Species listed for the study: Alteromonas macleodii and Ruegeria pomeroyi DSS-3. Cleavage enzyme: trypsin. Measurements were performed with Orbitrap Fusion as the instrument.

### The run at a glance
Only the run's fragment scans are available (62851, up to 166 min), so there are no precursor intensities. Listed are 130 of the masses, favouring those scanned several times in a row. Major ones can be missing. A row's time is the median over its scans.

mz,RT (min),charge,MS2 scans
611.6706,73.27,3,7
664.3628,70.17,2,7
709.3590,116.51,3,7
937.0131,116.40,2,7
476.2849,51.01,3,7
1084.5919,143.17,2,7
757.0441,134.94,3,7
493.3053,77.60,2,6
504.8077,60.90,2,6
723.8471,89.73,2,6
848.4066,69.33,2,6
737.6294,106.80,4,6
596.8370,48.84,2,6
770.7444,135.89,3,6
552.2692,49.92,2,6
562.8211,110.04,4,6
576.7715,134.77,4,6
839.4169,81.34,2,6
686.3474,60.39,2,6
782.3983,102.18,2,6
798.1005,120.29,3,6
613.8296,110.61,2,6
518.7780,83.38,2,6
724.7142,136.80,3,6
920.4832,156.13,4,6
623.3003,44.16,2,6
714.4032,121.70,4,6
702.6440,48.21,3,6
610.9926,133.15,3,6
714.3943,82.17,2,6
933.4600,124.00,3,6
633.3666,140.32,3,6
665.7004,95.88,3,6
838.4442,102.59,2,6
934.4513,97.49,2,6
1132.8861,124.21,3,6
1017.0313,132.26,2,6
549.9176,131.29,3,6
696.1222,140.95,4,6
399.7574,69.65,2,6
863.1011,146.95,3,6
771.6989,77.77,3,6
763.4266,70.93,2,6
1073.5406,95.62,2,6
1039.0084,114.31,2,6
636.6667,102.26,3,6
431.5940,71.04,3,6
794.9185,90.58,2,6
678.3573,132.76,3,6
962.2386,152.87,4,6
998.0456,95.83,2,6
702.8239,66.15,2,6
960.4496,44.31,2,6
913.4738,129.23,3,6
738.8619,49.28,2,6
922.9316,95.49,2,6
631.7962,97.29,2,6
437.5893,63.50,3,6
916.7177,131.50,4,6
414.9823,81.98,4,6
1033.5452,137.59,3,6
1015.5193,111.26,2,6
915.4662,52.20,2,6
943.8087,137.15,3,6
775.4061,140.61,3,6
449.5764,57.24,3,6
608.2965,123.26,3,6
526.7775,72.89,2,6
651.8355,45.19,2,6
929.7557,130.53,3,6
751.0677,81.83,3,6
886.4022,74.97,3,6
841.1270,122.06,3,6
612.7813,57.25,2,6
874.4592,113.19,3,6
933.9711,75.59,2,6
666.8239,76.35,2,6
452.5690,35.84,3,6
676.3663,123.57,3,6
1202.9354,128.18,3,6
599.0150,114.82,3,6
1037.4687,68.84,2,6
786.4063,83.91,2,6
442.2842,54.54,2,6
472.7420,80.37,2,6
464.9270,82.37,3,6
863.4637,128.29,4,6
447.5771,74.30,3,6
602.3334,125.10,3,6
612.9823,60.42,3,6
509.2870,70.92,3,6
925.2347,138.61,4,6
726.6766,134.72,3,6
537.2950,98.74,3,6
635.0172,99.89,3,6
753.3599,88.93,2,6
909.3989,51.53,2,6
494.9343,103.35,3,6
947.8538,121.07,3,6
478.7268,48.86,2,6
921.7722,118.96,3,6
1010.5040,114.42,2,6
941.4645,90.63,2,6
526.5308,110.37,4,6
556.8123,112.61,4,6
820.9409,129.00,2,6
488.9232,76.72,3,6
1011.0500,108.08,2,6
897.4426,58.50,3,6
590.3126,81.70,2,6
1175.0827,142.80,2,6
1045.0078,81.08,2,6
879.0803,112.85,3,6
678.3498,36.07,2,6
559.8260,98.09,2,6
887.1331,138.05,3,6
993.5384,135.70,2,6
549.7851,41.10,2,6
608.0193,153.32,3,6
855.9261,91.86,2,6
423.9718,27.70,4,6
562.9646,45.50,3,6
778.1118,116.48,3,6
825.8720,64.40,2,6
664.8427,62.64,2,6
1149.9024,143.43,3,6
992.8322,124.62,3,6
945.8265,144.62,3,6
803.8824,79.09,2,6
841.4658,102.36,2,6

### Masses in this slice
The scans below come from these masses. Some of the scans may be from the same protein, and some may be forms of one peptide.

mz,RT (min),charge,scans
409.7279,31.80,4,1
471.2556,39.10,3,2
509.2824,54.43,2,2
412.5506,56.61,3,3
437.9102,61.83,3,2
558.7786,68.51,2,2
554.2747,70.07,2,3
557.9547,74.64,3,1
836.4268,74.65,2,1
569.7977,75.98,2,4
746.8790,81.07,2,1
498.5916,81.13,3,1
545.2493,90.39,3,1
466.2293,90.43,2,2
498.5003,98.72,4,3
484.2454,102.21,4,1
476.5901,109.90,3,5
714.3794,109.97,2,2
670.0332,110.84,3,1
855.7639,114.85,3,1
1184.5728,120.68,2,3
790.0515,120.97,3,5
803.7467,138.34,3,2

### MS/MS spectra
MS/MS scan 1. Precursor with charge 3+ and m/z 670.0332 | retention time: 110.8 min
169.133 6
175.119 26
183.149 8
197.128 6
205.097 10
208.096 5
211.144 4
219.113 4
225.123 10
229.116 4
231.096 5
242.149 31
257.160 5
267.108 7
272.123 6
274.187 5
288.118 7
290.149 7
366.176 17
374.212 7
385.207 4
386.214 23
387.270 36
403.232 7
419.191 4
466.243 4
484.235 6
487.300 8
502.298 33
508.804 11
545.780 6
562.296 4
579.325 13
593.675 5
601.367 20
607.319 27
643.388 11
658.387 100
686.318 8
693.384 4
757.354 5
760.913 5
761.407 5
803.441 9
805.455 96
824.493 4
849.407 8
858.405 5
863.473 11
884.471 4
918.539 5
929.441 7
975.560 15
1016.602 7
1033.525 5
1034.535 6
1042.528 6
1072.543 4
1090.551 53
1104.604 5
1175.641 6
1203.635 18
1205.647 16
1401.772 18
Peak assignments:
y1 +R: 175.12
y2 +V: 274.19
y3 +L: 387.27
y4 +D: 502.30
y5 +V: 601.37
y6 +G: 658.39
y7 +F: 805.46
y7++: 403.23
y8 +I: 918.54
y9 +G: 975.56
y10 +E: 1104.60
y11 +T: 1205.65
y13 +PV: 1401.77
b2 +LQ: 242.15
b5 +VEH: 607.32
b7 +PV: 803.44
b9 +TE: 1033.53
b10 +G: 1090.55
b10++: 545.78
b11 +I: 1203.64
y2-NH3: 257.16
y14-H2O++: 760.91
y14-NH3++: 761.41
b2-NH3: 225.12
b10-H2O: 1072.54
a5: 579.33
a11: 1175.64
internal-PV-CO: 169.13
internal-PV: 197.13
internal-FG: 205.10
internal-VE: 229.12
internal-TE: 231.10
internal-EH: 267.11
internal-GVD: 272.12
internal-TEG: 288.12
internal-VEH: 366.18
internal-GVDL: 385.21
internal-FGVD: 419.19
Hits:
  LQVEHPVTEGIFGVDLVR [99%]
Source protein: Biotin carboxylase (accC, Q5LUP3)
Probably co-isolated: VKAGYDFGPVLGYGVLGAAR [z=3] - y4 374.21, y5 487.30, y7 643.39, y9 863.47, b10 1034.54

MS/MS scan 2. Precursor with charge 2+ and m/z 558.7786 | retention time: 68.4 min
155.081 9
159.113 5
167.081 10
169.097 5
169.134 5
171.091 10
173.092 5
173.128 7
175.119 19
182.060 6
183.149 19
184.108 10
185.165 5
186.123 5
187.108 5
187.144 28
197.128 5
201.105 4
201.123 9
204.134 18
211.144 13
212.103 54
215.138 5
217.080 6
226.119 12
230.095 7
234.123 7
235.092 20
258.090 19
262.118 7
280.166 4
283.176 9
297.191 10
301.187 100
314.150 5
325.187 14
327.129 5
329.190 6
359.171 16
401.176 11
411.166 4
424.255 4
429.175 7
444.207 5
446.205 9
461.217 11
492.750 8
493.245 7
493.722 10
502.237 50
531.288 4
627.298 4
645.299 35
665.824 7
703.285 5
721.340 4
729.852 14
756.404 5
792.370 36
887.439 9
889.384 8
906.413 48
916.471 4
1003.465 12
Peak assignments:
y2 +GK: 204.13
y3 +P: 301.19
y4 +C[Carbamidomethyl]: 461.22
y6 +SP: 645.30
y7 +F: 792.37
y8 +N: 906.41
y9 +P: 1003.47
y9++: 502.24
b2 +LP: 211.14
b3 +N: 325.19
y2-H2O: 186.12
y2-NH3: 187.11
y3-H2O: 283.18
y6-H2O++: 314.15
y8-NH3: 889.38
y9-NH3++: 493.72
a2: 183.15
a3: 297.19
internal-PG: 155.08
internal-PN-CO: 184.11
internal-PN: 212.10
internal-PC[Carbamidomethyl]-CO: 230.10
internal-NF-CO: 234.12
internal-PC[Carbamidomethyl]: 258.09
internal-NF: 262.12
internal-PNF: 359.17
internal-PNFS: 446.21
internal-PNFSPC[Carbamidomethyl]: 703.29
Hits:
  LPNFSPC[Carbamidomethyl]PGK [99%]
Source protein: Biotin carboxylase (accC, Q5LUP3)

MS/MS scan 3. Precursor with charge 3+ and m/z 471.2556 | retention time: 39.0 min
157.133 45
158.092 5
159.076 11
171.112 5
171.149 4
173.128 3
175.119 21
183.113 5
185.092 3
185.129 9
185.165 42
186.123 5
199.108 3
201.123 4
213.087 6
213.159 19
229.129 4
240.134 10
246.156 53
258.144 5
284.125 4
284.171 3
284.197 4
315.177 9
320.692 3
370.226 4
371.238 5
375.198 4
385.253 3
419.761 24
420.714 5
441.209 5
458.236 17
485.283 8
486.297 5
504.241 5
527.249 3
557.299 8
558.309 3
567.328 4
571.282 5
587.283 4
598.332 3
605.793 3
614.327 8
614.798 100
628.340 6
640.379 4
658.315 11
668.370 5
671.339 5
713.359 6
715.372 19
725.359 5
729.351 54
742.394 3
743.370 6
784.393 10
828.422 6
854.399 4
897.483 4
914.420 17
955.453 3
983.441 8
Peak assignments:
y2 +HK: 284.17
y5 +GKE: 598.33
y6 +D: 713.36
y7 +A: 784.39
y8 +I: 897.48
b2 +TG: 159.08
b3 +V: 258.14
b3-H2O: 240.13
Hits:
  TGVGTVIADGKEHK [90%]
Source protein: 3-oxoadipate CoA-succinyl transferase, alpha subunit (dxnG, Q5LNX1)
Probably co-isolated: IVAAEPDAR [z=2] - y1 175.12, b2 213.16, y2 246.16, b3 284.20, y4 458.24, y6 658.32, y7 729.35, y8 828.42

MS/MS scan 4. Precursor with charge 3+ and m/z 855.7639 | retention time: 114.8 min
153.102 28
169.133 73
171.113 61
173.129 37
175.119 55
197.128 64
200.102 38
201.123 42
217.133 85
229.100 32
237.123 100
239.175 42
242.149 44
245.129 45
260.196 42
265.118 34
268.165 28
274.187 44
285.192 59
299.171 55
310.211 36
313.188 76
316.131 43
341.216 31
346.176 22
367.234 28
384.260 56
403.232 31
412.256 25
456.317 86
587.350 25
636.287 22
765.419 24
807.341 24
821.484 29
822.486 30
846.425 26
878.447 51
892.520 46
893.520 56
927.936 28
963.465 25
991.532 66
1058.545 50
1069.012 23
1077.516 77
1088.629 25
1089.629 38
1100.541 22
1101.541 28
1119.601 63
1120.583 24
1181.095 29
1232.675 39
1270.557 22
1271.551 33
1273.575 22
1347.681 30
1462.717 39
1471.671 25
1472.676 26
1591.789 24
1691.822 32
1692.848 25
Peak assignments:
y1 +R: 175.12
y2 +V: 274.19
y3 +E: 403.23
y5 +AI: 587.35
y8 +N[Ammonia-loss]GH: 878.45
y9 +I: 991.53
y11 +LQ: 1232.68
y13 +DD: 1462.72
y15 +TQ: 1691.82
y15++: 846.43
y17++ +SF: 963.47
y19++ +PM: 1077.52
b2 +VA: 171.11
b3 +A: 242.15
b4 +G: 299.17
b5 +L: 412.26
y19-NH3++: 1069.01
b2-H2O: 153.10
a5: 384.26
internal-AAG: 200.10
internal-GLP: 268.17
internal-AAGL: 313.19
internal-PMS: 316.13
Hits:
  VAAGLPMSFTQDDLQIN[Ammonia-loss]GHAIEVR [70%]
  anything else [30%]
Source protein: Biotin carboxylase (accC, Q5LUP3), if the peptide is right

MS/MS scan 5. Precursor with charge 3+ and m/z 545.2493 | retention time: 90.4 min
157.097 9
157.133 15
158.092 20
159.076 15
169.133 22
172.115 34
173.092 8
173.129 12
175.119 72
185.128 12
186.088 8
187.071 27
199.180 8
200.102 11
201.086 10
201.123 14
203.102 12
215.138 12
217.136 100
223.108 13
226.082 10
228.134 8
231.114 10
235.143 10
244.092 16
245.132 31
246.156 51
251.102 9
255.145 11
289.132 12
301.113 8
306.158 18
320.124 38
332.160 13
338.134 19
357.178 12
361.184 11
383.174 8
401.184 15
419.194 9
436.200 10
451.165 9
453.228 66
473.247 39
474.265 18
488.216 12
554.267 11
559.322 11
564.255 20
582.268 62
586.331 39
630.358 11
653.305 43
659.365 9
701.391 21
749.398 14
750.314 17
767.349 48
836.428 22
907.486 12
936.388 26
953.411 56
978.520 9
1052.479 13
Peak assignments:
y1 +R: 175.12
y2 +M: 306.16
y3 +F: 453.23
y5 +AE: 653.31
y6 +N: 767.35
y8 +GE: 953.41
b2 +MI: 245.13
b3 +S: 332.16
b4 +S: 419.19
b10: 1052.48
y1-NH3: 158.09
y2-NH3: 289.13
y3-NH3: 436.20
y4-H2O: 564.26
y8-NH3: 936.39
b4-H2O: 401.18
a2: 217.14
internal-VG: 157.10
internal-GE-CO: 159.08
internal-AE-CO: 173.09
internal-IS-CO: 173.13
internal-NA: 186.09
internal-GE: 187.07
internal-AE: 201.09
internal-IS: 201.12
internal-SY-CO: 223.11
internal-EN-H2O: 226.08
internal-EN: 244.09
internal-SY: 251.10
internal-GEN: 301.11
internal-SSY-H2O: 320.12
internal-SSY: 338.13
Hits:
  MISSYVGENAEFMR [99%]
Source protein: 3-oxoadipate CoA-succinyl transferase, alpha subunit (dxnG, Q5LNX1)

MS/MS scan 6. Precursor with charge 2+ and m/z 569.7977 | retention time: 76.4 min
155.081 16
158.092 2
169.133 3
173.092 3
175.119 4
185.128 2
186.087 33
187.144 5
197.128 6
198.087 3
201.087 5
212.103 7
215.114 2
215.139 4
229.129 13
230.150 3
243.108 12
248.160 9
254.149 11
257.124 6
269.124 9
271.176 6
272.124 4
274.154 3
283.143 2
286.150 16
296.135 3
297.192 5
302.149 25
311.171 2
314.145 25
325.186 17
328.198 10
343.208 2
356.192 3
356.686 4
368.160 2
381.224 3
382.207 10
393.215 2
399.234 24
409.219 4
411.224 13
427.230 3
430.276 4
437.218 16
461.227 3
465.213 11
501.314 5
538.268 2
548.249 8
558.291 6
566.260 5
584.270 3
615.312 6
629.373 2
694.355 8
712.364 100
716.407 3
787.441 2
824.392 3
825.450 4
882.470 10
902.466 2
Peak assignments:
y2 +TK: 248.16
y3 +Y: 411.22
y4 +F: 558.29
y5 +G: 615.31
y6 +P: 712.36
y6++: 356.69
y7 +I: 825.45
y8 +G: 882.47
b3 +AGG: 186.09
b4 +A: 257.12
b5 +G: 314.15
b6 +I: 427.23
y2-H2O: 230.15
y3-H2O: 393.22
y6-H2O: 694.36
b5-H2O: 296.14
b6-H2O: 409.22
a3: 158.09
a4: 229.13
a5: 286.15
a6: 399.23
internal-PG: 155.08
internal-GGAG: 243.11
internal-PGF: 302.15
internal-GIPG: 325.19
internal-GFY: 368.16
internal-PGFY: 465.21
internal-PGFYT: 566.26
Hits:
  AGGAGIPGFYTK [99%]
Source protein: 3-oxoadipate CoA-succinyl transferase, alpha subunit (dxnG, Q5LNX1)

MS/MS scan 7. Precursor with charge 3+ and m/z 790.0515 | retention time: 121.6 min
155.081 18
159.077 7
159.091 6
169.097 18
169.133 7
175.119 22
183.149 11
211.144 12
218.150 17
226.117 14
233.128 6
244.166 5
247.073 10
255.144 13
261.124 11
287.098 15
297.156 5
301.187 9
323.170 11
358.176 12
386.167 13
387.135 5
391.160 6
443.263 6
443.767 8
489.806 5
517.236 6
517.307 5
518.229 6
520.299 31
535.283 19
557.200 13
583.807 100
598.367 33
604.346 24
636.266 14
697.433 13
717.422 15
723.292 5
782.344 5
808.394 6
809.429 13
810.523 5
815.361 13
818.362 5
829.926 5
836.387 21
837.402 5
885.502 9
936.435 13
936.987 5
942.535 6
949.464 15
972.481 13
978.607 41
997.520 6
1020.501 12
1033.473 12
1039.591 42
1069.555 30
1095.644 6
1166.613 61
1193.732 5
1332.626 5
Peak assignments:
y2 +AK: 218.15
y7: 809.43
y9 +PY: 1069.56
y9++: 535.28
y10 +P: 1166.61
y10++: 583.81
b2 +MD: 247.07
b5 +SAL: 518.23
b7 +YT: 782.34
b4-H2O: 387.14
internal-PPY: 358.18
internal-PPYYD: 636.27
Hits:
  MDSALYTGYSIPPYYDSLIAK [90%]
Source protein: Biotin carboxylase (accC, Q5LUP3)

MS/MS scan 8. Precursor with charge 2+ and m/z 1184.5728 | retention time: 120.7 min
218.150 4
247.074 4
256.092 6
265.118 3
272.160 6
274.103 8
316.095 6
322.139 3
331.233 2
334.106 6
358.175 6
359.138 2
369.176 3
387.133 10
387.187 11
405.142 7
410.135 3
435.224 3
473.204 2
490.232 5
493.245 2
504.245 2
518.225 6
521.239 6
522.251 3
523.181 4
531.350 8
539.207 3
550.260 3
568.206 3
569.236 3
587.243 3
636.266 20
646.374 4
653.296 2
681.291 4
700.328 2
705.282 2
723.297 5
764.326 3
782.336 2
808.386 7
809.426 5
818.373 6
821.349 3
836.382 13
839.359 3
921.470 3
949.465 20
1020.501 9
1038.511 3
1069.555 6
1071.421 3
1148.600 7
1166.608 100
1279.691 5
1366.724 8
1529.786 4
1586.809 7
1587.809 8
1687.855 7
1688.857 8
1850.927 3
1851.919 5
Same neutral mass as scan 7, at another charge. The peaks in common include scan 7's b2, b5, b7, y2, y9 and y10.
Peak assignments:
y2 +AK: 218.15
y3 +I: 331.23
y5 +SL: 531.35
y6 +D: 646.37
y9 +PYY: 1069.56
y10 +P: 1166.61
y11 +I: 1279.69
y12 +S: 1366.72
y13 +Y: 1529.79
y14 +G: 1586.81
y15 +T: 1687.86
y16 +Y: 1850.93
b2 +MD: 247.07
b3 +S: 334.11
b4 +A: 405.14
b5 +L: 518.23
b6 +Y: 681.29
b7 +T: 782.34
b8 +G: 839.36
y10-H2O: 1148.60
b3-H2O: 316.10
b4-H2O: 387.13
b7-H2O: 764.33
b8-H2O: 821.35
a5: 490.23
a6: 653.30
internal-DSA-H2O: 256.09
internal-YT: 265.12
internal-SAL: 272.16
internal-DSA: 274.10
internal-YTG: 322.14
internal-PPY: 358.18
internal-DSAL: 387.19
internal-SALY: 435.22
internal-PPYY: 521.24
internal-PPYYD: 636.27
internal-PPYYDS: 723.30
y14 isotope: 1587.81
y15 isotope: 1688.86
y16 isotope: 1851.92
Hits:
  MDSALYTGYSIPPYYDSLIAK [99%]
Source protein: Biotin carboxylase (accC, Q5LUP3)

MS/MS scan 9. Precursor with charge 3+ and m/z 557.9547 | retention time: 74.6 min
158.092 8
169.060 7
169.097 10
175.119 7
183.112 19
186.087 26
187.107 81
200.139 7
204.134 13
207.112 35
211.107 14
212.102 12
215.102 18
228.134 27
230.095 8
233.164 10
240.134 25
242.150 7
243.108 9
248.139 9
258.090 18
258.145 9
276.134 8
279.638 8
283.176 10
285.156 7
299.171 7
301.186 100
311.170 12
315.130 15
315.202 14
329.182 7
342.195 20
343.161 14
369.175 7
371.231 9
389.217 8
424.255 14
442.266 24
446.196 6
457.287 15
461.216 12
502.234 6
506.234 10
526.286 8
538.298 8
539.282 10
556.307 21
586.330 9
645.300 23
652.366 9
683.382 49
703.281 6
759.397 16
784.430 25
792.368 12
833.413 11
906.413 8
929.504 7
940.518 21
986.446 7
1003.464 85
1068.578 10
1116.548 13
Relative to scan 2, this peptide measures about 555.30 Da heavier. Recurring here: scan 2's y2, y3, y4, y6, y7, y8, y9 and y9++.
Peak assignments:
y2 +GK: 204.13
y3 +P: 301.19
y4 +C[Carbamidomethyl]: 461.22
y5++ +P: 279.64
y6 +S: 645.30
y7 +F: 792.37
y8 +N: 906.41
y9 +P: 1003.46
y9++: 502.23
y10 +L: 1116.55
b2 +IN: 228.13
b3 +A: 299.17
b5 +EK: 556.31
y2-NH3: 187.11
y3-H2O: 283.18
y9-NH3: 986.45
b2-NH3: 211.11
b5-H2O: 538.30
b5-NH3: 539.28
b6-NH3: 652.37
a2: 200.14
internal-NA-CO: 158.09
internal-NA: 186.09
internal-PN: 212.10
internal-PC[Carbamidomethyl]-CO: 230.10
internal-EK-H2O: 240.13
internal-PC[Carbamidomethyl]: 258.09
internal-EK: 258.15
internal-AEK-H2O: 311.17
internal-NAE: 315.13
internal-AEK: 329.18
internal-EKL: 371.23
internal-AEKL: 442.27
internal-PNFSPC[Carbamidomethyl]: 703.28
Hits:
  INAEKLPNFSPC[Carbamidomethyl]PGK [99%]
Source protein: Biotin carboxylase (accC, Q5LUP3)
Probably co-isolated: DVQFIQGVTPEGRPK [z=3] - b2 215.10, b3 343.16, y4 457.29, y5 586.33, y6 683.38, y7 784.43, y9 940.52, y10 1068.58

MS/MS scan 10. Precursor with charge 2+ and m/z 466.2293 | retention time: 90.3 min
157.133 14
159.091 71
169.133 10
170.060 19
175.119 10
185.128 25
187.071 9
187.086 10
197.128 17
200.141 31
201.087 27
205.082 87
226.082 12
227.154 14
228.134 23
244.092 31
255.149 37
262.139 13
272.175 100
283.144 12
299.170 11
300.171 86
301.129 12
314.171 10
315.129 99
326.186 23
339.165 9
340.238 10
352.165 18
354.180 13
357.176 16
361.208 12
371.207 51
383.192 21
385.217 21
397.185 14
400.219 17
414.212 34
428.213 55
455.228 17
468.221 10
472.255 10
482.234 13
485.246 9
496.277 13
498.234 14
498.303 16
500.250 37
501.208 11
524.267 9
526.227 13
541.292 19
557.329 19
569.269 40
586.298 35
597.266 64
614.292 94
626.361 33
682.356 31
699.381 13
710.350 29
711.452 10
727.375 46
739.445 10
Peak assignments:
y2 +AD: 205.08
b2 +WL: 300.17
b3 +A: 371.21
b4 +E: 500.25
b5 +N: 614.29
b6 +L: 727.38
y2-H2O: 187.07
b4-H2O: 482.23
b5-NH3: 597.27
b6-NH3: 710.35
a2: 272.18
a4: 472.26
a5: 586.30
a6: 699.38
internal-NLA: 299.17
internal-LAE: 314.17
internal-AEN: 315.13
internal-ENL-H2O: 339.17
internal-ENL: 357.18
internal-LAEN: 428.21
imm(W): 159.09
Hits:
  WLAENLAD [99%]
Source protein: Biotin carboxylase (accC, Q5LUP3)

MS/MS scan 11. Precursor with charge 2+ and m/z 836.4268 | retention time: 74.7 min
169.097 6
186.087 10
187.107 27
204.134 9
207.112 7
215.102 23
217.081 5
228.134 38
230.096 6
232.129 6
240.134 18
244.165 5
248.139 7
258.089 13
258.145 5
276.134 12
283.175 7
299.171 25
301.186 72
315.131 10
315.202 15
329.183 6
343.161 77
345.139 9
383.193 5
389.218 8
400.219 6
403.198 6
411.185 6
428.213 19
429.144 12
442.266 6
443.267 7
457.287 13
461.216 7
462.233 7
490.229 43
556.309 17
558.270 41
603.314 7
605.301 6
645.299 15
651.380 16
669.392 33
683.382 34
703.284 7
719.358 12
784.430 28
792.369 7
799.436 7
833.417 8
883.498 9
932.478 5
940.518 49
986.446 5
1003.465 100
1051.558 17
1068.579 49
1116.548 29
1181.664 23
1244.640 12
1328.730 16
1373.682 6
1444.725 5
Same neutral mass as scan 9, at another charge and at about the same time. Recurring here: that scan's b5, y2, y3, y4, y6, y7, y9 and y10.
Peak assignments:
y2 +GK: 204.13
y3 +P: 301.19
y4 +C[Carbamidomethyl]: 461.22
y5 +P: 558.27
y6 +S: 645.30
y7 +F: 792.37
y9 +PN: 1003.47
y10 +L: 1116.55
y11 +K: 1244.64
y12 +E: 1373.68
y13 +A: 1444.73
b2 +IN: 228.13
b3 +A: 299.17
b4 +E: 428.21
b5 +K: 556.31
b6 +L: 669.39
y2-NH3: 187.11
y3-H2O: 283.18
y9-NH3: 986.45
b4-NH3: 411.19
b6-H2O: 651.38
a4: 400.22
internal-NA: 186.09
internal-PC[Carbamidomethyl]-CO: 230.10
internal-EK-H2O: 240.13
internal-PC[Carbamidomethyl]: 258.09
internal-EK: 258.15
internal-NAE: 315.13
internal-AEK: 329.18
internal-AEKL: 442.27
internal-PNFSPC[Carbamidomethyl]: 703.28
Hits:
  INAEKLPNFSPC[Carbamidomethyl]PGK [99%]
Source protein: Biotin carboxylase (accC, Q5LUP3)
Probably co-isolated: DVQFIQGVTPEGRPK [z=2] - b2 215.10, y2 244.17, b3 343.16, y4 457.29, b4 490.23, b5 603.31, y6 683.38, y7 784.43, y8 883.50, y9 940.52, y10 1068.58, y11 1181.66, y12 1328.73

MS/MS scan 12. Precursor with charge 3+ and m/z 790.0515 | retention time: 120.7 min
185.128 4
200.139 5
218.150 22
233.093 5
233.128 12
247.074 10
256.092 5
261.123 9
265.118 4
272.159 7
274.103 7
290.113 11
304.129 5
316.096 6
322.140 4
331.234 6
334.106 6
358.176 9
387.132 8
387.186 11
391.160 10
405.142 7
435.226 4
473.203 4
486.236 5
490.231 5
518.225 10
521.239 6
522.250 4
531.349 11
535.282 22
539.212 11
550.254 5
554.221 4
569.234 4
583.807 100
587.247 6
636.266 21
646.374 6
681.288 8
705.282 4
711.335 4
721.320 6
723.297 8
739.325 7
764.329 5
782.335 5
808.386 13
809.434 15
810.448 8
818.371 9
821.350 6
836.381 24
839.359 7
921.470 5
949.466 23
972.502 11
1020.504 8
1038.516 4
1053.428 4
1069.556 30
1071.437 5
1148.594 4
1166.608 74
Same precursor as scan 7. Recurring here: scan 7's b5, b7, y2, y7, y9, y9++, y10 and y10++.
Peak assignments:
y2 +AK: 218.15
y3 +I: 331.23
y5 +SL: 531.35
y6 +D: 646.37
y7 +Y: 809.43
y8 +Y: 972.50
y9 +P: 1069.56
y9++: 535.28
y10 +P: 1166.61
y10++: 583.81
b2 +MD: 247.07
b3 +S: 334.11
b4 +A: 405.14
b5 +L: 518.23
b6 +Y: 681.29
b7 +T: 782.34
b8 +G: 839.36
y2-H2O: 200.14
y10-H2O: 1148.59
b3-H2O: 316.10
b4-H2O: 387.13
b7-H2O: 764.33
b8-H2O: 821.35
b10-H2O: 1071.44
a5: 490.23
internal-AL: 185.13
internal-PY-CO: 233.13
internal-DSA-H2O: 256.09
internal-PY: 261.12
internal-YT: 265.12
internal-SAL: 272.16
internal-DSA: 274.10
internal-YTG-H2O: 304.13
internal-YTG: 322.14
internal-PPY: 358.18
internal-DSAL: 387.19
internal-SALY: 435.23
internal-PPYY: 521.24
internal-PYYD: 539.21
internal-PPYYD: 636.27
internal-PPYYDS: 723.30
internal-PYYDSL: 739.33
Hits:
  MDSALYTGYSIPPYYDSLIAK [99%]
Source protein: Biotin carboxylase (accC, Q5LUP3)

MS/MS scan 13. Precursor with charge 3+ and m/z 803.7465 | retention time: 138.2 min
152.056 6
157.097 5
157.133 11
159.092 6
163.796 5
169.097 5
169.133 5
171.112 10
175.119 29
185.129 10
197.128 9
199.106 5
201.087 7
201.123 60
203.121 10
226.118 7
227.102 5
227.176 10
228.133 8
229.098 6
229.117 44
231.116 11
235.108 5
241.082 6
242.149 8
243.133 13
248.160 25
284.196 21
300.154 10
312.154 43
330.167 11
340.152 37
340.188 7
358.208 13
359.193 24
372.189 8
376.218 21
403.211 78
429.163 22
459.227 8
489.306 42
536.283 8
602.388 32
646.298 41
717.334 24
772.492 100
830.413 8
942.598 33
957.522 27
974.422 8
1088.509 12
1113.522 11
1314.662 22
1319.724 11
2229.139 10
Peak assignments:
y2 +TK: 248.16
y3 +Q: 376.22
y4 +L: 489.31
y5 +L: 602.39
y7 +GI: 772.49
y9 +GI: 942.60
y12 +DDF: 1319.72
b2 +DL: 229.12
b3 +T: 330.17
y3-H2O: 358.21
y3-NH3: 359.19
b3-H2O: 312.15
b4-H2O: 459.23
b10-NH3: 974.42
a2: 201.12
internal-GV: 157.10
internal-GI: 171.11
internal-IL: 227.18
internal-AGV: 228.13
internal-LQ: 242.15
internal-IGI: 284.20
Hits:
  DLTFASNNAGVDDFGIGILLQTK [90%]
Source protein: 3-oxoadipate CoA-succinyl transferase, alpha subunit (dxnG, Q5LNX1)

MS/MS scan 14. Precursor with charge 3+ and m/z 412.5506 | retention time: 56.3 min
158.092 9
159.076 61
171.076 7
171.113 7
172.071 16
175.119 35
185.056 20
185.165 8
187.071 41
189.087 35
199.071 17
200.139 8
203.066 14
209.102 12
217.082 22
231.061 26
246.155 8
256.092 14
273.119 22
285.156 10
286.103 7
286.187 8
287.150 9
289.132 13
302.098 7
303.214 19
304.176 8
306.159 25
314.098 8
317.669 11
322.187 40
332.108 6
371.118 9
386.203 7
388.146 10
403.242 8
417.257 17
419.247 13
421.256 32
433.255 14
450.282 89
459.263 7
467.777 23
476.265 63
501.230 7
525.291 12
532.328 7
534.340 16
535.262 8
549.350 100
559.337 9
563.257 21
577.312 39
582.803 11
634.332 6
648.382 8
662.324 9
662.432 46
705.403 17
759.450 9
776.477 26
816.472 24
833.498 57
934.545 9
Peak assignments:
y2 +RK: 303.21
y3 +F: 450.28
y4 +V: 549.35
y5 +L: 662.43
y6 +N: 776.48
y7 +G: 833.50
y7++: 417.26
y8 +T: 934.55
y8++: 467.78
y9++ +D: 525.29
y10++ +D: 582.80
b2 +AD: 187.07
b3 +D: 302.10
y2-NH3: 286.19
y3-NH3: 433.26
y4-NH3: 532.33
y6-NH3: 759.45
y7-NH3: 816.47
y8-NH3++: 459.26
a2: 159.08
internal-GN: 172.07
internal-DT-CO: 189.09
internal-DT-H2O: 199.07
internal-DD-CO: 203.07
internal-DT: 217.08
internal-DD: 231.06
internal-TGN: 273.12
internal-GNL: 285.16
internal-FR: 304.18
internal-DDT-H2O: 314.10
internal-DDT: 332.11
internal-TGNL: 386.20
internal-DTGN: 388.15
internal-VFR: 403.24
Hits:
  ADDTGNLVFRK [99%]
Source protein: 3-oxoadipate CoA-succinyl transferase, alpha subunit (dxnG, Q5LNX1)
Probably co-isolated: GPAHAEVTGLMR [z=3] - y1 175.12, y2 306.16, y4 476.27, b6 563.26, y5 577.31, b7 662.32

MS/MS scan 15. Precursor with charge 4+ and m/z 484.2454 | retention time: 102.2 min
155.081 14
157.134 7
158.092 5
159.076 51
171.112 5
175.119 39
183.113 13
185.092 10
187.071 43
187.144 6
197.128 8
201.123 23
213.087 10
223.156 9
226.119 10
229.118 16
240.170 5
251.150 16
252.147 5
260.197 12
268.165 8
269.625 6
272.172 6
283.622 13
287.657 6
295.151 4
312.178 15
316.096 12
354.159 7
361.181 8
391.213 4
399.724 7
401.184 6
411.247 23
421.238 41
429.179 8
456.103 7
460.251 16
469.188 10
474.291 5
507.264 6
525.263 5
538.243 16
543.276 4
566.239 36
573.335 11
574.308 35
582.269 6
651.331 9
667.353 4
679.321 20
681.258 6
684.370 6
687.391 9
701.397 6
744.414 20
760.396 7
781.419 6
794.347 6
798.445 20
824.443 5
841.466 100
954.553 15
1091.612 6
Peak assignments:
y1 +R: 175.12
y2 +H: 312.18
y3 +V: 411.25
y4 +Y: 574.31
y4++: 287.66
y5 +I: 687.39
y6 +G: 744.41
y7 +P: 841.47
y7++: 421.24
y8 +L: 954.55
y9 +H: 1091.61
y1-NH3: 158.09
y2-NH3: 295.15
y7-NH3: 824.44
b9-H2O++: 538.24
internal-LPG: 268.17
internal-PGIYVH: 667.35
Hits:
  ELDPDC[Carbamidomethyl]IHLPGIYVHR [99%]
Source protein: 3-oxoadipate CoA-succinyl transferase, alpha subunit (dxnG, Q5LNX1)

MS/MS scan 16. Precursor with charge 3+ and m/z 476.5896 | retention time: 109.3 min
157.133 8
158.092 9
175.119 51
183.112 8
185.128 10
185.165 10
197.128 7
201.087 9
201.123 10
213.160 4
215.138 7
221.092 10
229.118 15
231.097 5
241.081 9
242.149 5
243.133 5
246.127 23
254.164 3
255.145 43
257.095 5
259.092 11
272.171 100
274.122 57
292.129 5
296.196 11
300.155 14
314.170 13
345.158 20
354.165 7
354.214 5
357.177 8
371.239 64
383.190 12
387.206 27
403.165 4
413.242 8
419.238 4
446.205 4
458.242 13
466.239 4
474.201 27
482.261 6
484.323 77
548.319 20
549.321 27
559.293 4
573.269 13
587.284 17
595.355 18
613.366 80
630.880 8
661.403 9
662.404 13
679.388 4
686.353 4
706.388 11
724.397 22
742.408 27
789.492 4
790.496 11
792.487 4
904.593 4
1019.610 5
Peak assignments:
y1 +R: 175.12
y2 +P: 272.17
y3 +V: 371.24
y4 +I: 484.32
y5 +E: 613.37
y6 +E: 742.41
b2 +IC[Carbamidomethyl]: 274.12
b3 +I: 387.21
b4 +A: 458.24
b5 +E: 587.28
b6 +V: 686.35
y1-NH3: 158.09
y2-NH3: 255.15
y3-NH3: 354.21
y5-H2O: 595.36
y6-H2O: 724.40
a2: 246.13
a5: 559.29
internal-IA-CO: 157.13
internal-IA: 185.13
internal-IV-CO: 185.17
internal-VP: 197.13
internal-AE: 201.09
internal-EV-CO: 201.12
internal-IV: 213.16
internal-EI-CO: 215.14
internal-EV: 229.12
internal-EE-CO: 231.10
internal-EE-H2O: 241.08
internal-EI: 243.13
internal-EE: 259.09
internal-AEV: 300.16
internal-IAE: 314.17
internal-C[Carbamidomethyl]IA: 345.16
internal-IAEV: 413.24
internal-C[Carbamidomethyl]IAE: 474.20
Hits:
  IC[Carbamidomethyl]IAEVEEIVPR [99%]
Source protein: 3-oxoadipate CoA-succinyl transferase, alpha subunit (dxnG, Q5LNX1)

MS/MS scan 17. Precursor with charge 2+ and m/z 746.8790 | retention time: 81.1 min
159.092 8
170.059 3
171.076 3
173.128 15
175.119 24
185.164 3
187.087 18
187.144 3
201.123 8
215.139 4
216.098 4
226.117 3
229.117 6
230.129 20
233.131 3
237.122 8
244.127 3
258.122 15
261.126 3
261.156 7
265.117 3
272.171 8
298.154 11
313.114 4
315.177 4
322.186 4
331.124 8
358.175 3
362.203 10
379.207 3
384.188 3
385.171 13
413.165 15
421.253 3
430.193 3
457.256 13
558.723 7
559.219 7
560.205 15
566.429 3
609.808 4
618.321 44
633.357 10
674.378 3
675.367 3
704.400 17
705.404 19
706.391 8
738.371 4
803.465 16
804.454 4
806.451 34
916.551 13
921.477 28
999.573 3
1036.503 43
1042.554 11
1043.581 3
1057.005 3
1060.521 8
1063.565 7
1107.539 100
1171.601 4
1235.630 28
Peak assignments:
y1 +R: 175.12
y2 +F: 322.19
y3 +V: 421.25
y6 +GNL: 705.40
y7 +T: 806.45
y8 +D: 921.48
y9 +D: 1036.50
y10 +A: 1107.54
y11 +K: 1235.63
y11++: 618.32
b2 +AW: 258.12
b4 +KA: 457.26
y11-NH3++: 609.81
a2: 230.13
precursor-NH3++: 738.37
internal-KADD: 430.19
imm(W): 159.09
Hits:
  AWKADDTGNLVFR [99%]
Source protein: 3-oxoadipate CoA-succinyl transferase, alpha subunit (dxnG, Q5LNX1)

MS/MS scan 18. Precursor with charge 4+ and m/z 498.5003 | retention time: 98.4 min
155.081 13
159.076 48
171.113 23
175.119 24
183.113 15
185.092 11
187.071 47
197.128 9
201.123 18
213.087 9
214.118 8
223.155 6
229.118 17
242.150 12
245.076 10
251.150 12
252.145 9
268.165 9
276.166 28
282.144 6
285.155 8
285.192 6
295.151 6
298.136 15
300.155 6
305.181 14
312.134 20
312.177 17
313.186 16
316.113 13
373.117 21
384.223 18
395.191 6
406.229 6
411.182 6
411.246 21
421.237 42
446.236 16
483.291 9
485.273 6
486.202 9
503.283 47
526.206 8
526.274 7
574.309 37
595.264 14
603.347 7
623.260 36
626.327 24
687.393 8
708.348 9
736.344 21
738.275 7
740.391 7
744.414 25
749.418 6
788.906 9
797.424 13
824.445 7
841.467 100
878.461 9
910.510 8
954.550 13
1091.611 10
Against scan 15, the neutral mass is about 57.02 Da heavier. Recurring here: that scan's y3, y4, y5, y6, y7, y7++, y8 and y9.
Peak assignments:
y1 +R: 175.12
y2 +H: 312.18
y3 +V: 411.25
y4 +Y: 574.31
y5 +I: 687.39
y6 +G: 744.41
y7 +P: 841.47
y7++: 421.24
y8 +L: 954.55
y9 +H: 1091.61
y13++: 788.91
y13+++: 526.27
b2 +GE: 187.07
b3 +L: 300.16
y2-NH3: 295.15
y7-NH3: 824.45
b3-H2O: 282.14
a2: 159.08
internal-PG: 155.08
internal-DP-CO: 185.09
internal-LD-CO: 201.12
internal-DP: 213.09
internal-IH-CO: 223.16
internal-LD: 229.12
internal-IH: 251.15
internal-LPG: 268.17
internal-PDC[Carbamidomethyl]: 373.12
internal-C[Carbamidomethyl]IH: 411.18
internal-PDC[Carbamidomethyl]I: 486.20
internal-DC[Carbamidomethyl]IH: 526.21
internal-PDC[Carbamidomethyl]IH: 623.26
internal-PDC[Carbamidomethyl]IHL: 736.34
Hits:
  GELDPDC[Carbamidomethyl]IHLPGIYVHR [99%]
Source protein: 3-oxoadipate CoA-succinyl transferase, alpha subunit (dxnG, Q5LNX1)
Probably co-isolated: AVAAAVLGDGNAVEFVPTTGK [z=4] - b2 171.11, b3 242.15, y3 305.18, b4 313.19, b5 384.22, y4 406.23, b6 483.29, y5 503.28, y7 749.42, y8 878.46

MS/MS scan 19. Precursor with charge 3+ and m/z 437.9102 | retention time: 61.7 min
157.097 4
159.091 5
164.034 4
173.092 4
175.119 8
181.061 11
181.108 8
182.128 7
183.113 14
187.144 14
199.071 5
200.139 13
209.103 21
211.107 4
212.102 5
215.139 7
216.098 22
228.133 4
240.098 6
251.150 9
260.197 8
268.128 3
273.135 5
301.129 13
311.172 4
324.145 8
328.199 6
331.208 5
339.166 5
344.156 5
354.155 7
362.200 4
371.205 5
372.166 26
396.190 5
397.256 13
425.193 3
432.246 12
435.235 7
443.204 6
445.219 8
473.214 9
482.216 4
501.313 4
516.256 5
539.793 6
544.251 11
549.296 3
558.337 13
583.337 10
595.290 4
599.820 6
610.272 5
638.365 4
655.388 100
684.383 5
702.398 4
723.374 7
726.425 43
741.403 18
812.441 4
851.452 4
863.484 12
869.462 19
Peak assignments:
y1 +R: 175.12
y3 +GV: 331.21
y5 +GL: 501.31
y6 +G: 558.34
y7 +P: 655.39
y7++: 328.20
y8 +A: 726.43
y9 +H: 863.48
y9++: 432.25
y11++ +AY: 549.30
y12++ +T: 599.82
b2 +IT: 215.14
y7-NH3: 638.37
a2: 187.14
internal-PGG: 212.10
internal-GGL: 228.13
internal-AYH: 372.17
internal-AYHA: 443.20
internal-TAYH: 473.21
Hits:
  ITAYHAPGGLGVR [99%]
Source protein: Biotin carboxylase (accC, Q5LUP3)
Probably co-isolated: SQQVGAGTWHLK [z=3] - b2 216.10, y2 260.20, b3 344.16, y3 397.26, y4 583.34, y5 684.38, y6 741.40, y7 812.44, y8 869.46

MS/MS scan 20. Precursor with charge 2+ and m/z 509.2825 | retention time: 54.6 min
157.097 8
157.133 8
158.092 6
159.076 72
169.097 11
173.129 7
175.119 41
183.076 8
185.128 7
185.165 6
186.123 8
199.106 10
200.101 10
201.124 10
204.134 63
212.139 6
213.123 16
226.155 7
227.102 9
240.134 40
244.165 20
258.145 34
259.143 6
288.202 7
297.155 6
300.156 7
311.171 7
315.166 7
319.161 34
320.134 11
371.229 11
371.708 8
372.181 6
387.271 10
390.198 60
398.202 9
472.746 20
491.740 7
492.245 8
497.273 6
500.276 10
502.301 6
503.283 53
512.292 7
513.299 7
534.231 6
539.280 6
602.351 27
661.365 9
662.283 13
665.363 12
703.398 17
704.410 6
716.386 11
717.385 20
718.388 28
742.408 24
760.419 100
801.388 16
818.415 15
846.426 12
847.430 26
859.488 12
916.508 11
Compared with scan 3, the neutral mass is about 394.19 Da lighter. The peaks in common include scan 3's b2 and b3. Shifted by that mass: scan 3's y5 to 204.13 (y2 here), y6 to 319.16 (y3 here), y7 to 390.20 (y4 here), y8 to 503.28 (y5 here).
Peak assignments:
y2 +GK: 204.13
y3 +D: 319.16
y4 +A: 390.20
y5 +I: 503.28
y6 +V: 602.35
y7 +T: 703.40
y8 +G: 760.42
y9 +V: 859.49
y10 +G: 916.51
b2 +TG: 159.08
b3 +V: 258.15
b4 +G: 315.17
y2-H2O: 186.12
y8-H2O: 742.41
y8-H2O++: 371.71
b3-H2O: 240.13
b4-H2O: 297.16
b5-H2O: 398.20
b6-H2O: 497.27
precursor-H2O++: 500.28
internal-GV: 157.10
internal-IA-CO: 157.13
internal-TV-CO: 173.13
internal-IA: 185.13
internal-TV: 201.12
internal-IAD: 300.16
internal-GTVI: 371.23
Hits:
  TGVGTVIADGK [99%]
Source protein: 3-oxoadipate CoA-succinyl transferase, alpha subunit (dxnG, Q5LNX1)

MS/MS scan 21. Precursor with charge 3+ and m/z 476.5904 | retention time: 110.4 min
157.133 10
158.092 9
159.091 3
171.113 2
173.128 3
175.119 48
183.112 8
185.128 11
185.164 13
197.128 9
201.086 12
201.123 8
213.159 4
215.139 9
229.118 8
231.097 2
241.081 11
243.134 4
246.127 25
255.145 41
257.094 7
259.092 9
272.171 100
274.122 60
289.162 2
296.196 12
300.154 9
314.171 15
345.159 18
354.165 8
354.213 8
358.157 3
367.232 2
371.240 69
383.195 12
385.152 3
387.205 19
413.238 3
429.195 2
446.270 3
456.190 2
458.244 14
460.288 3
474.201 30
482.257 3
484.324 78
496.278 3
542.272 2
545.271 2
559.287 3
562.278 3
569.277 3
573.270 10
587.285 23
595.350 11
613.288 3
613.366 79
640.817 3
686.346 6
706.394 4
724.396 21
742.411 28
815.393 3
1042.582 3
The same precursor as scan 16. Recurring here: scan 16's b4, b5, y1, y2, y3, y4, y5 and y6.
Peak assignments:
y1 +R: 175.12
y2 +P: 272.17
y3 +V: 371.24
y4 +I: 484.32
y5 +E: 613.37
y6 +E: 742.41
b2 +IC[Carbamidomethyl]: 274.12
b3 +I: 387.21
b4 +A: 458.24
b5 +E: 587.29
b7 +VE: 815.39
y1-NH3: 158.09
y2-NH3: 255.15
y3-NH3: 354.21
y5-H2O: 595.35
y6-H2O: 724.40
b5-H2O: 569.28
a2: 246.13
a5: 559.29
internal-IA-CO: 157.13
internal-IA: 185.13
internal-IV-CO: 185.16
internal-VP: 197.13
internal-AE: 201.09
internal-EV-CO: 201.12
internal-IV: 213.16
internal-EI-CO: 215.14
internal-EV: 229.12
internal-EE-CO: 231.10
internal-EE-H2O: 241.08
internal-EI: 243.13
internal-EE: 259.09
internal-AEV: 300.15
internal-IAE: 314.17
internal-C[Carbamidomethyl]IA: 345.16
internal-IAEV: 413.24
internal-AEVE: 429.20
internal-C[Carbamidomethyl]IAE: 474.20
Hits:
  IC[Carbamidomethyl]IAEVEEIVPR [99%]
Source protein: 3-oxoadipate CoA-succinyl transferase, alpha subunit (dxnG, Q5LNX1)

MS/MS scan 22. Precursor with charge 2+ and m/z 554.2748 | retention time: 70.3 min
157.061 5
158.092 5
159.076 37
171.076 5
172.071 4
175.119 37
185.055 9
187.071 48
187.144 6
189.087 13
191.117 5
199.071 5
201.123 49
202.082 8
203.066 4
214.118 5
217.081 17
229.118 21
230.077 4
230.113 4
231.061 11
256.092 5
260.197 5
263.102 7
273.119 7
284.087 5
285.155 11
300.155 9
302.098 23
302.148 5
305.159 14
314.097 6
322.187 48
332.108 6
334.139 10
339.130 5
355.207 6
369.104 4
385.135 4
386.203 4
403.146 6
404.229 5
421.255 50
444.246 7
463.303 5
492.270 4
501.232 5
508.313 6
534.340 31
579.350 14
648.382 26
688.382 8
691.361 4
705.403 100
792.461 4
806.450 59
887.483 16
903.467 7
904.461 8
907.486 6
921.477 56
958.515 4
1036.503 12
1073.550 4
Compared with scan 14, this peptide measures about 128.09 Da lighter. The peaks in common include that scan's b2 and b3. Moved by the same mass: scan 14's y2 to 175.12 (y1 here), y3 to 322.19 (y2 here), y4 to 421.26 (y3 here), y5 to 534.34 (y4 here), y6 to 648.38 (y5 here).
Peak assignments:
y1 +R: 175.12
y2 +F: 322.19
y3 +V: 421.26
y4 +L: 534.34
y5 +N: 648.38
y6 +G: 705.40
y7 +T: 806.45
y8 +D: 921.48
y9 +D: 1036.50
b2 +AD: 187.07
b3 +D: 302.10
b4 +T: 403.15
y1-NH3: 158.09
y2-NH3: 305.16
y3-NH3: 404.23
y6-NH3: 688.38
y8-H2O: 903.47
b3-H2O: 284.09
b4-H2O: 385.14
a2: 159.08
internal-GN: 172.07
internal-DT-CO: 189.09
internal-DT-H2O: 199.07
internal-DD-CO: 203.07
internal-DT: 217.08
internal-DD: 231.06
internal-TGN: 273.12
internal-GNL: 285.16
internal-DDT-H2O: 314.10
internal-DDT: 332.11
internal-TGNL: 386.20
Hits:
  ADDTGNLVFR [99%]
Source protein: 3-oxoadipate CoA-succinyl transferase, alpha subunit (dxnG, Q5LNX1)

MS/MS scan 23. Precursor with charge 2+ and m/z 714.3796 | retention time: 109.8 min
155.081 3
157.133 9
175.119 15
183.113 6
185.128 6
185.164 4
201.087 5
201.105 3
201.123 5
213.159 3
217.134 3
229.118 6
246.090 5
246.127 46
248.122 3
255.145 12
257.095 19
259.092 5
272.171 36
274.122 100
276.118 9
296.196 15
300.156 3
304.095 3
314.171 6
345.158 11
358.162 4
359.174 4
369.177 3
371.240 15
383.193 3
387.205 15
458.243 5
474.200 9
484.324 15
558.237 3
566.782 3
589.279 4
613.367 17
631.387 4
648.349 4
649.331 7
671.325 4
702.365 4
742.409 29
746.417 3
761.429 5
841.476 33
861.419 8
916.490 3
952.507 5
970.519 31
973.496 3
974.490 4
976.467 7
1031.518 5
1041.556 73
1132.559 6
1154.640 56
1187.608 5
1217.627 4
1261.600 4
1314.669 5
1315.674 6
The same neutral mass as scan 16, in a different charge state. Shared peaks include scan 16's b3, b4, y1, y2, y3, y4, y5 and y6.
Peak assignments:
y1 +R: 175.12
y2 +P: 272.17
y3 +V: 371.24
y4 +I: 484.32
y5 +E: 613.37
y6 +E: 742.41
y7 +V: 841.48
y8 +E: 970.52
y9 +A: 1041.56
y10 +I: 1154.64
y11 +C[Carbamidomethyl]: 1314.67
b2 +IC[Carbamidomethyl]: 274.12
b3 +I: 387.21
b4 +A: 458.24
y2-NH3: 255.15
y8-H2O: 952.51
y11-NH3++: 649.33
a2: 246.13
internal-IA-CO: 157.13
internal-IA: 185.13
internal-IV-CO: 185.16
internal-AE: 201.09
internal-EV-CO: 201.12
internal-IV: 213.16
internal-EV: 229.12
internal-EE: 259.09
internal-AEV: 300.16
internal-IAE: 314.17
internal-C[Carbamidomethyl]IA: 345.16
internal-EVE: 358.16
internal-C[Carbamidomethyl]IAE: 474.20
y11 isotope: 1315.67
Hits:
  IC[Carbamidomethyl]IAEVEEIVPR [99%]
Source protein: 3-oxoadipate CoA-succinyl transferase, alpha subunit (dxnG, Q5LNX1)
Probably co-isolated: VKVNDGPFEGFDGMVEGVDDDSQKLR [z=4] - y5 631.39, y6 746.42, y8 976.47, y10 1132.56, y11 1261.60

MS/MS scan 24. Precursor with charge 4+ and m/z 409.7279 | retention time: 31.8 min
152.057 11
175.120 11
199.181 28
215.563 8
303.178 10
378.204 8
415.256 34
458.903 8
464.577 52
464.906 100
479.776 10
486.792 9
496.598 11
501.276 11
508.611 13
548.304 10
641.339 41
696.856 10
Peak assignments:
y1 +R: 175.12
y2 +Q: 303.18
y6++: 415.26
y7++ +E: 479.78
y8++ +H: 548.30
y10++ +GE: 641.34
y11-NH3++: 696.86
a2: 199.18
Hits:
  IIQGEHEKRIEQR [99%]
Source protein: 3-oxoadipate CoA-succinyl transferase, alpha subunit (dxnG, Q5LNX1)

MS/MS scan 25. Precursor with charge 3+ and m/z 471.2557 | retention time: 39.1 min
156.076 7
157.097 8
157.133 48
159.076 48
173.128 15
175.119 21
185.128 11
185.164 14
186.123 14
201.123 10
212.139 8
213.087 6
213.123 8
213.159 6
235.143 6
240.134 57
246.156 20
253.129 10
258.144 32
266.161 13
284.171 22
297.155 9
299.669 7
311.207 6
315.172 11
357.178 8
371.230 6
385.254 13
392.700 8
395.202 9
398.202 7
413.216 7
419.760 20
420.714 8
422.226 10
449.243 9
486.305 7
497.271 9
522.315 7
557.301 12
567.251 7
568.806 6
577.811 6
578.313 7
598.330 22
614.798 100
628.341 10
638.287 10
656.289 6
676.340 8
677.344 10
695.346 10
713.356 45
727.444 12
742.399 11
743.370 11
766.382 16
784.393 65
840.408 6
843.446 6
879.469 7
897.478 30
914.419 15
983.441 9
The same precursor as scan 3 and at about the same time. Recurring here: that scan's b2, b3, y2, y5, y6, y7 and y8.
Peak assignments:
y2 +HK: 284.17
y3 +E: 413.22
y5 +GK: 598.33
y5++: 299.67
y6 +D: 713.36
y6++: 357.18
y7 +A: 784.39
y7++: 392.70
y8 +I: 897.48
y8++: 449.24
y11++ +GTV: 577.81
b2 +TG: 159.08
b3 +V: 258.14
y2-H2O: 266.16
y3-H2O: 395.20
y6-H2O: 695.35
y7-H2O: 766.38
y8-H2O: 879.47
y11-H2O++: 568.81
b3-H2O: 240.13
b4-H2O: 297.16
b5-H2O: 398.20
b6-H2O: 497.27
internal-GV: 157.10
internal-IA-CO: 157.13
internal-TV-CO: 173.13
internal-IA: 185.13
internal-VI-CO: 185.16
internal-GK: 186.12
internal-TV: 201.12
internal-VI: 213.16
internal-GTVI: 371.23
y11++ isotope: 578.31
Hits:
  TGVGTVIADGKEHK [99%]
Source protein: 3-oxoadipate CoA-succinyl transferase, alpha subunit (dxnG, Q5LNX1)

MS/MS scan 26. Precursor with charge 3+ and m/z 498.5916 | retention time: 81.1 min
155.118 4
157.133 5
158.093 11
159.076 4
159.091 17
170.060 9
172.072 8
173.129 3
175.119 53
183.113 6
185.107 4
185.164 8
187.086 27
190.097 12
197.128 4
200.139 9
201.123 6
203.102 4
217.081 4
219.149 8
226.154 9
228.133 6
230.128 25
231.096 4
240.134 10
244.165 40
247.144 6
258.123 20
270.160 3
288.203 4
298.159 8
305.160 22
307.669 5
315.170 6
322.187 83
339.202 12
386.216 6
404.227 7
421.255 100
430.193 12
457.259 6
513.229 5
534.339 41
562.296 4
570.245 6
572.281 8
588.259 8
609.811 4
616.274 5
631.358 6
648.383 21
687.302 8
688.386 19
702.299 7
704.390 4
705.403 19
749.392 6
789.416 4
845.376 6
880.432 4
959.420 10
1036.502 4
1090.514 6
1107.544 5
Peak assignments:
y1 +R: 175.12
y2 +F: 322.19
y3 +V: 421.26
y4 +L: 534.34
y5 +N: 648.38
y6 +G: 705.40
y9 +DDT: 1036.50
y10 +A: 1107.54
b2 +AW: 258.12
b3 +K: 386.22
b4 +A: 457.26
b5 +D: 572.28
b6 +D: 687.30
b8 +TG: 845.38
b9 +N: 959.42
y1-NH3: 158.09
y2-NH3: 305.16
y3-NH3: 404.23
y5-NH3: 631.36
y7-NH3: 789.42
y10-NH3: 1090.51
y11-NH3++: 609.81
a2: 230.13
internal-TG: 159.08
internal-GN: 172.07
internal-KA: 200.14
internal-DT: 217.08
internal-VF-CO: 219.15
internal-NL: 228.13
internal-VF: 247.14
internal-KADD: 430.19
imm(W): 159.09
Hits:
  AWKADDTGNLVFR as its M+1 isotope [99%]
Source protein: 3-oxoadipate CoA-succinyl transferase, alpha subunit (dxnG, Q5LNX1)

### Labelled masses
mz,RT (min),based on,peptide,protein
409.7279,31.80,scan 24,IIQGEHEKRIEQR,dxnG
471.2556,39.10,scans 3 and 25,TGVGTVIADGKEHK,dxnG
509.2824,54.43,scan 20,TGVGTVIADGK,dxnG
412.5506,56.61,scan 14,ADDTGNLVFRK,dxnG
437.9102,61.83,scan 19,ITAYHAPGGLGVR,accC
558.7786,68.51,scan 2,LPNFSPC[Carbamidomethyl]PGK,accC
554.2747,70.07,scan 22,ADDTGNLVFR,dxnG
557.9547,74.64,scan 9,INAEKLPNFSPC[Carbamidomethyl]PGK,accC
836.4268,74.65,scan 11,INAEKLPNFSPC[Carbamidomethyl]PGK,accC
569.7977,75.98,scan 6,AGGAGIPGFYTK,dxnG
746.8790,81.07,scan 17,AWKADDTGNLVFR,dxnG
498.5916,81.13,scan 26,AWKADDTGNLVFR as its M+1 isotope,dxnG
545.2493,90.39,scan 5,MISSYVGENAEFMR,dxnG
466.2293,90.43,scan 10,WLAENLAD,accC
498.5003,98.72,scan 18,GELDPDC[Carbamidomethyl]IHLPGIYVHR,dxnG
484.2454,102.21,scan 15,ELDPDC[Carbamidomethyl]IHLPGIYVHR,dxnG
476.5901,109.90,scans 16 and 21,IC[Carbamidomethyl]IAEVEEIVPR,dxnG
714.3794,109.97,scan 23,IC[Carbamidomethyl]IAEVEEIVPR,dxnG
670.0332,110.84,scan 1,LQVEHPVTEGIFGVDLVR,accC
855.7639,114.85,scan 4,VAAGLPMSFTQDDLQIN[Ammonia-loss]GHAIEVR (uncertain),"accC, if the peptide is right"
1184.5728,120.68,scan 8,MDSALYTGYSIPPYYDSLIAK,accC
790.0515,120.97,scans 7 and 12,MDSALYTGYSIPPYYDSLIAK,accC
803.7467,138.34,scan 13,DLTFASNNAGVDDFGIGILLQTK,dxnG

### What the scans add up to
- Scans 1, 2, 7, 8, 9, 10, 11, 12 and 19: 6 peptides of Biotin carboxylase (accC, Q5LUP3). These scans cover residues 292-309, 338-386 and 442-449 of its 449 residues. Scan 4 may belong here too.
- Scans 3, 5, 6, 13, 14, 15, 16, 17, 18, 20, 21, 22, 23, 24, 25 and 26: 12 peptides of 3-oxoadipate CoA-succinyl transferase, alpha subunit (dxnG, Q5LNX1). These scans cover residues 47-69, 74-87, 110-135, 157-170 and 185-226 of its 234 residues.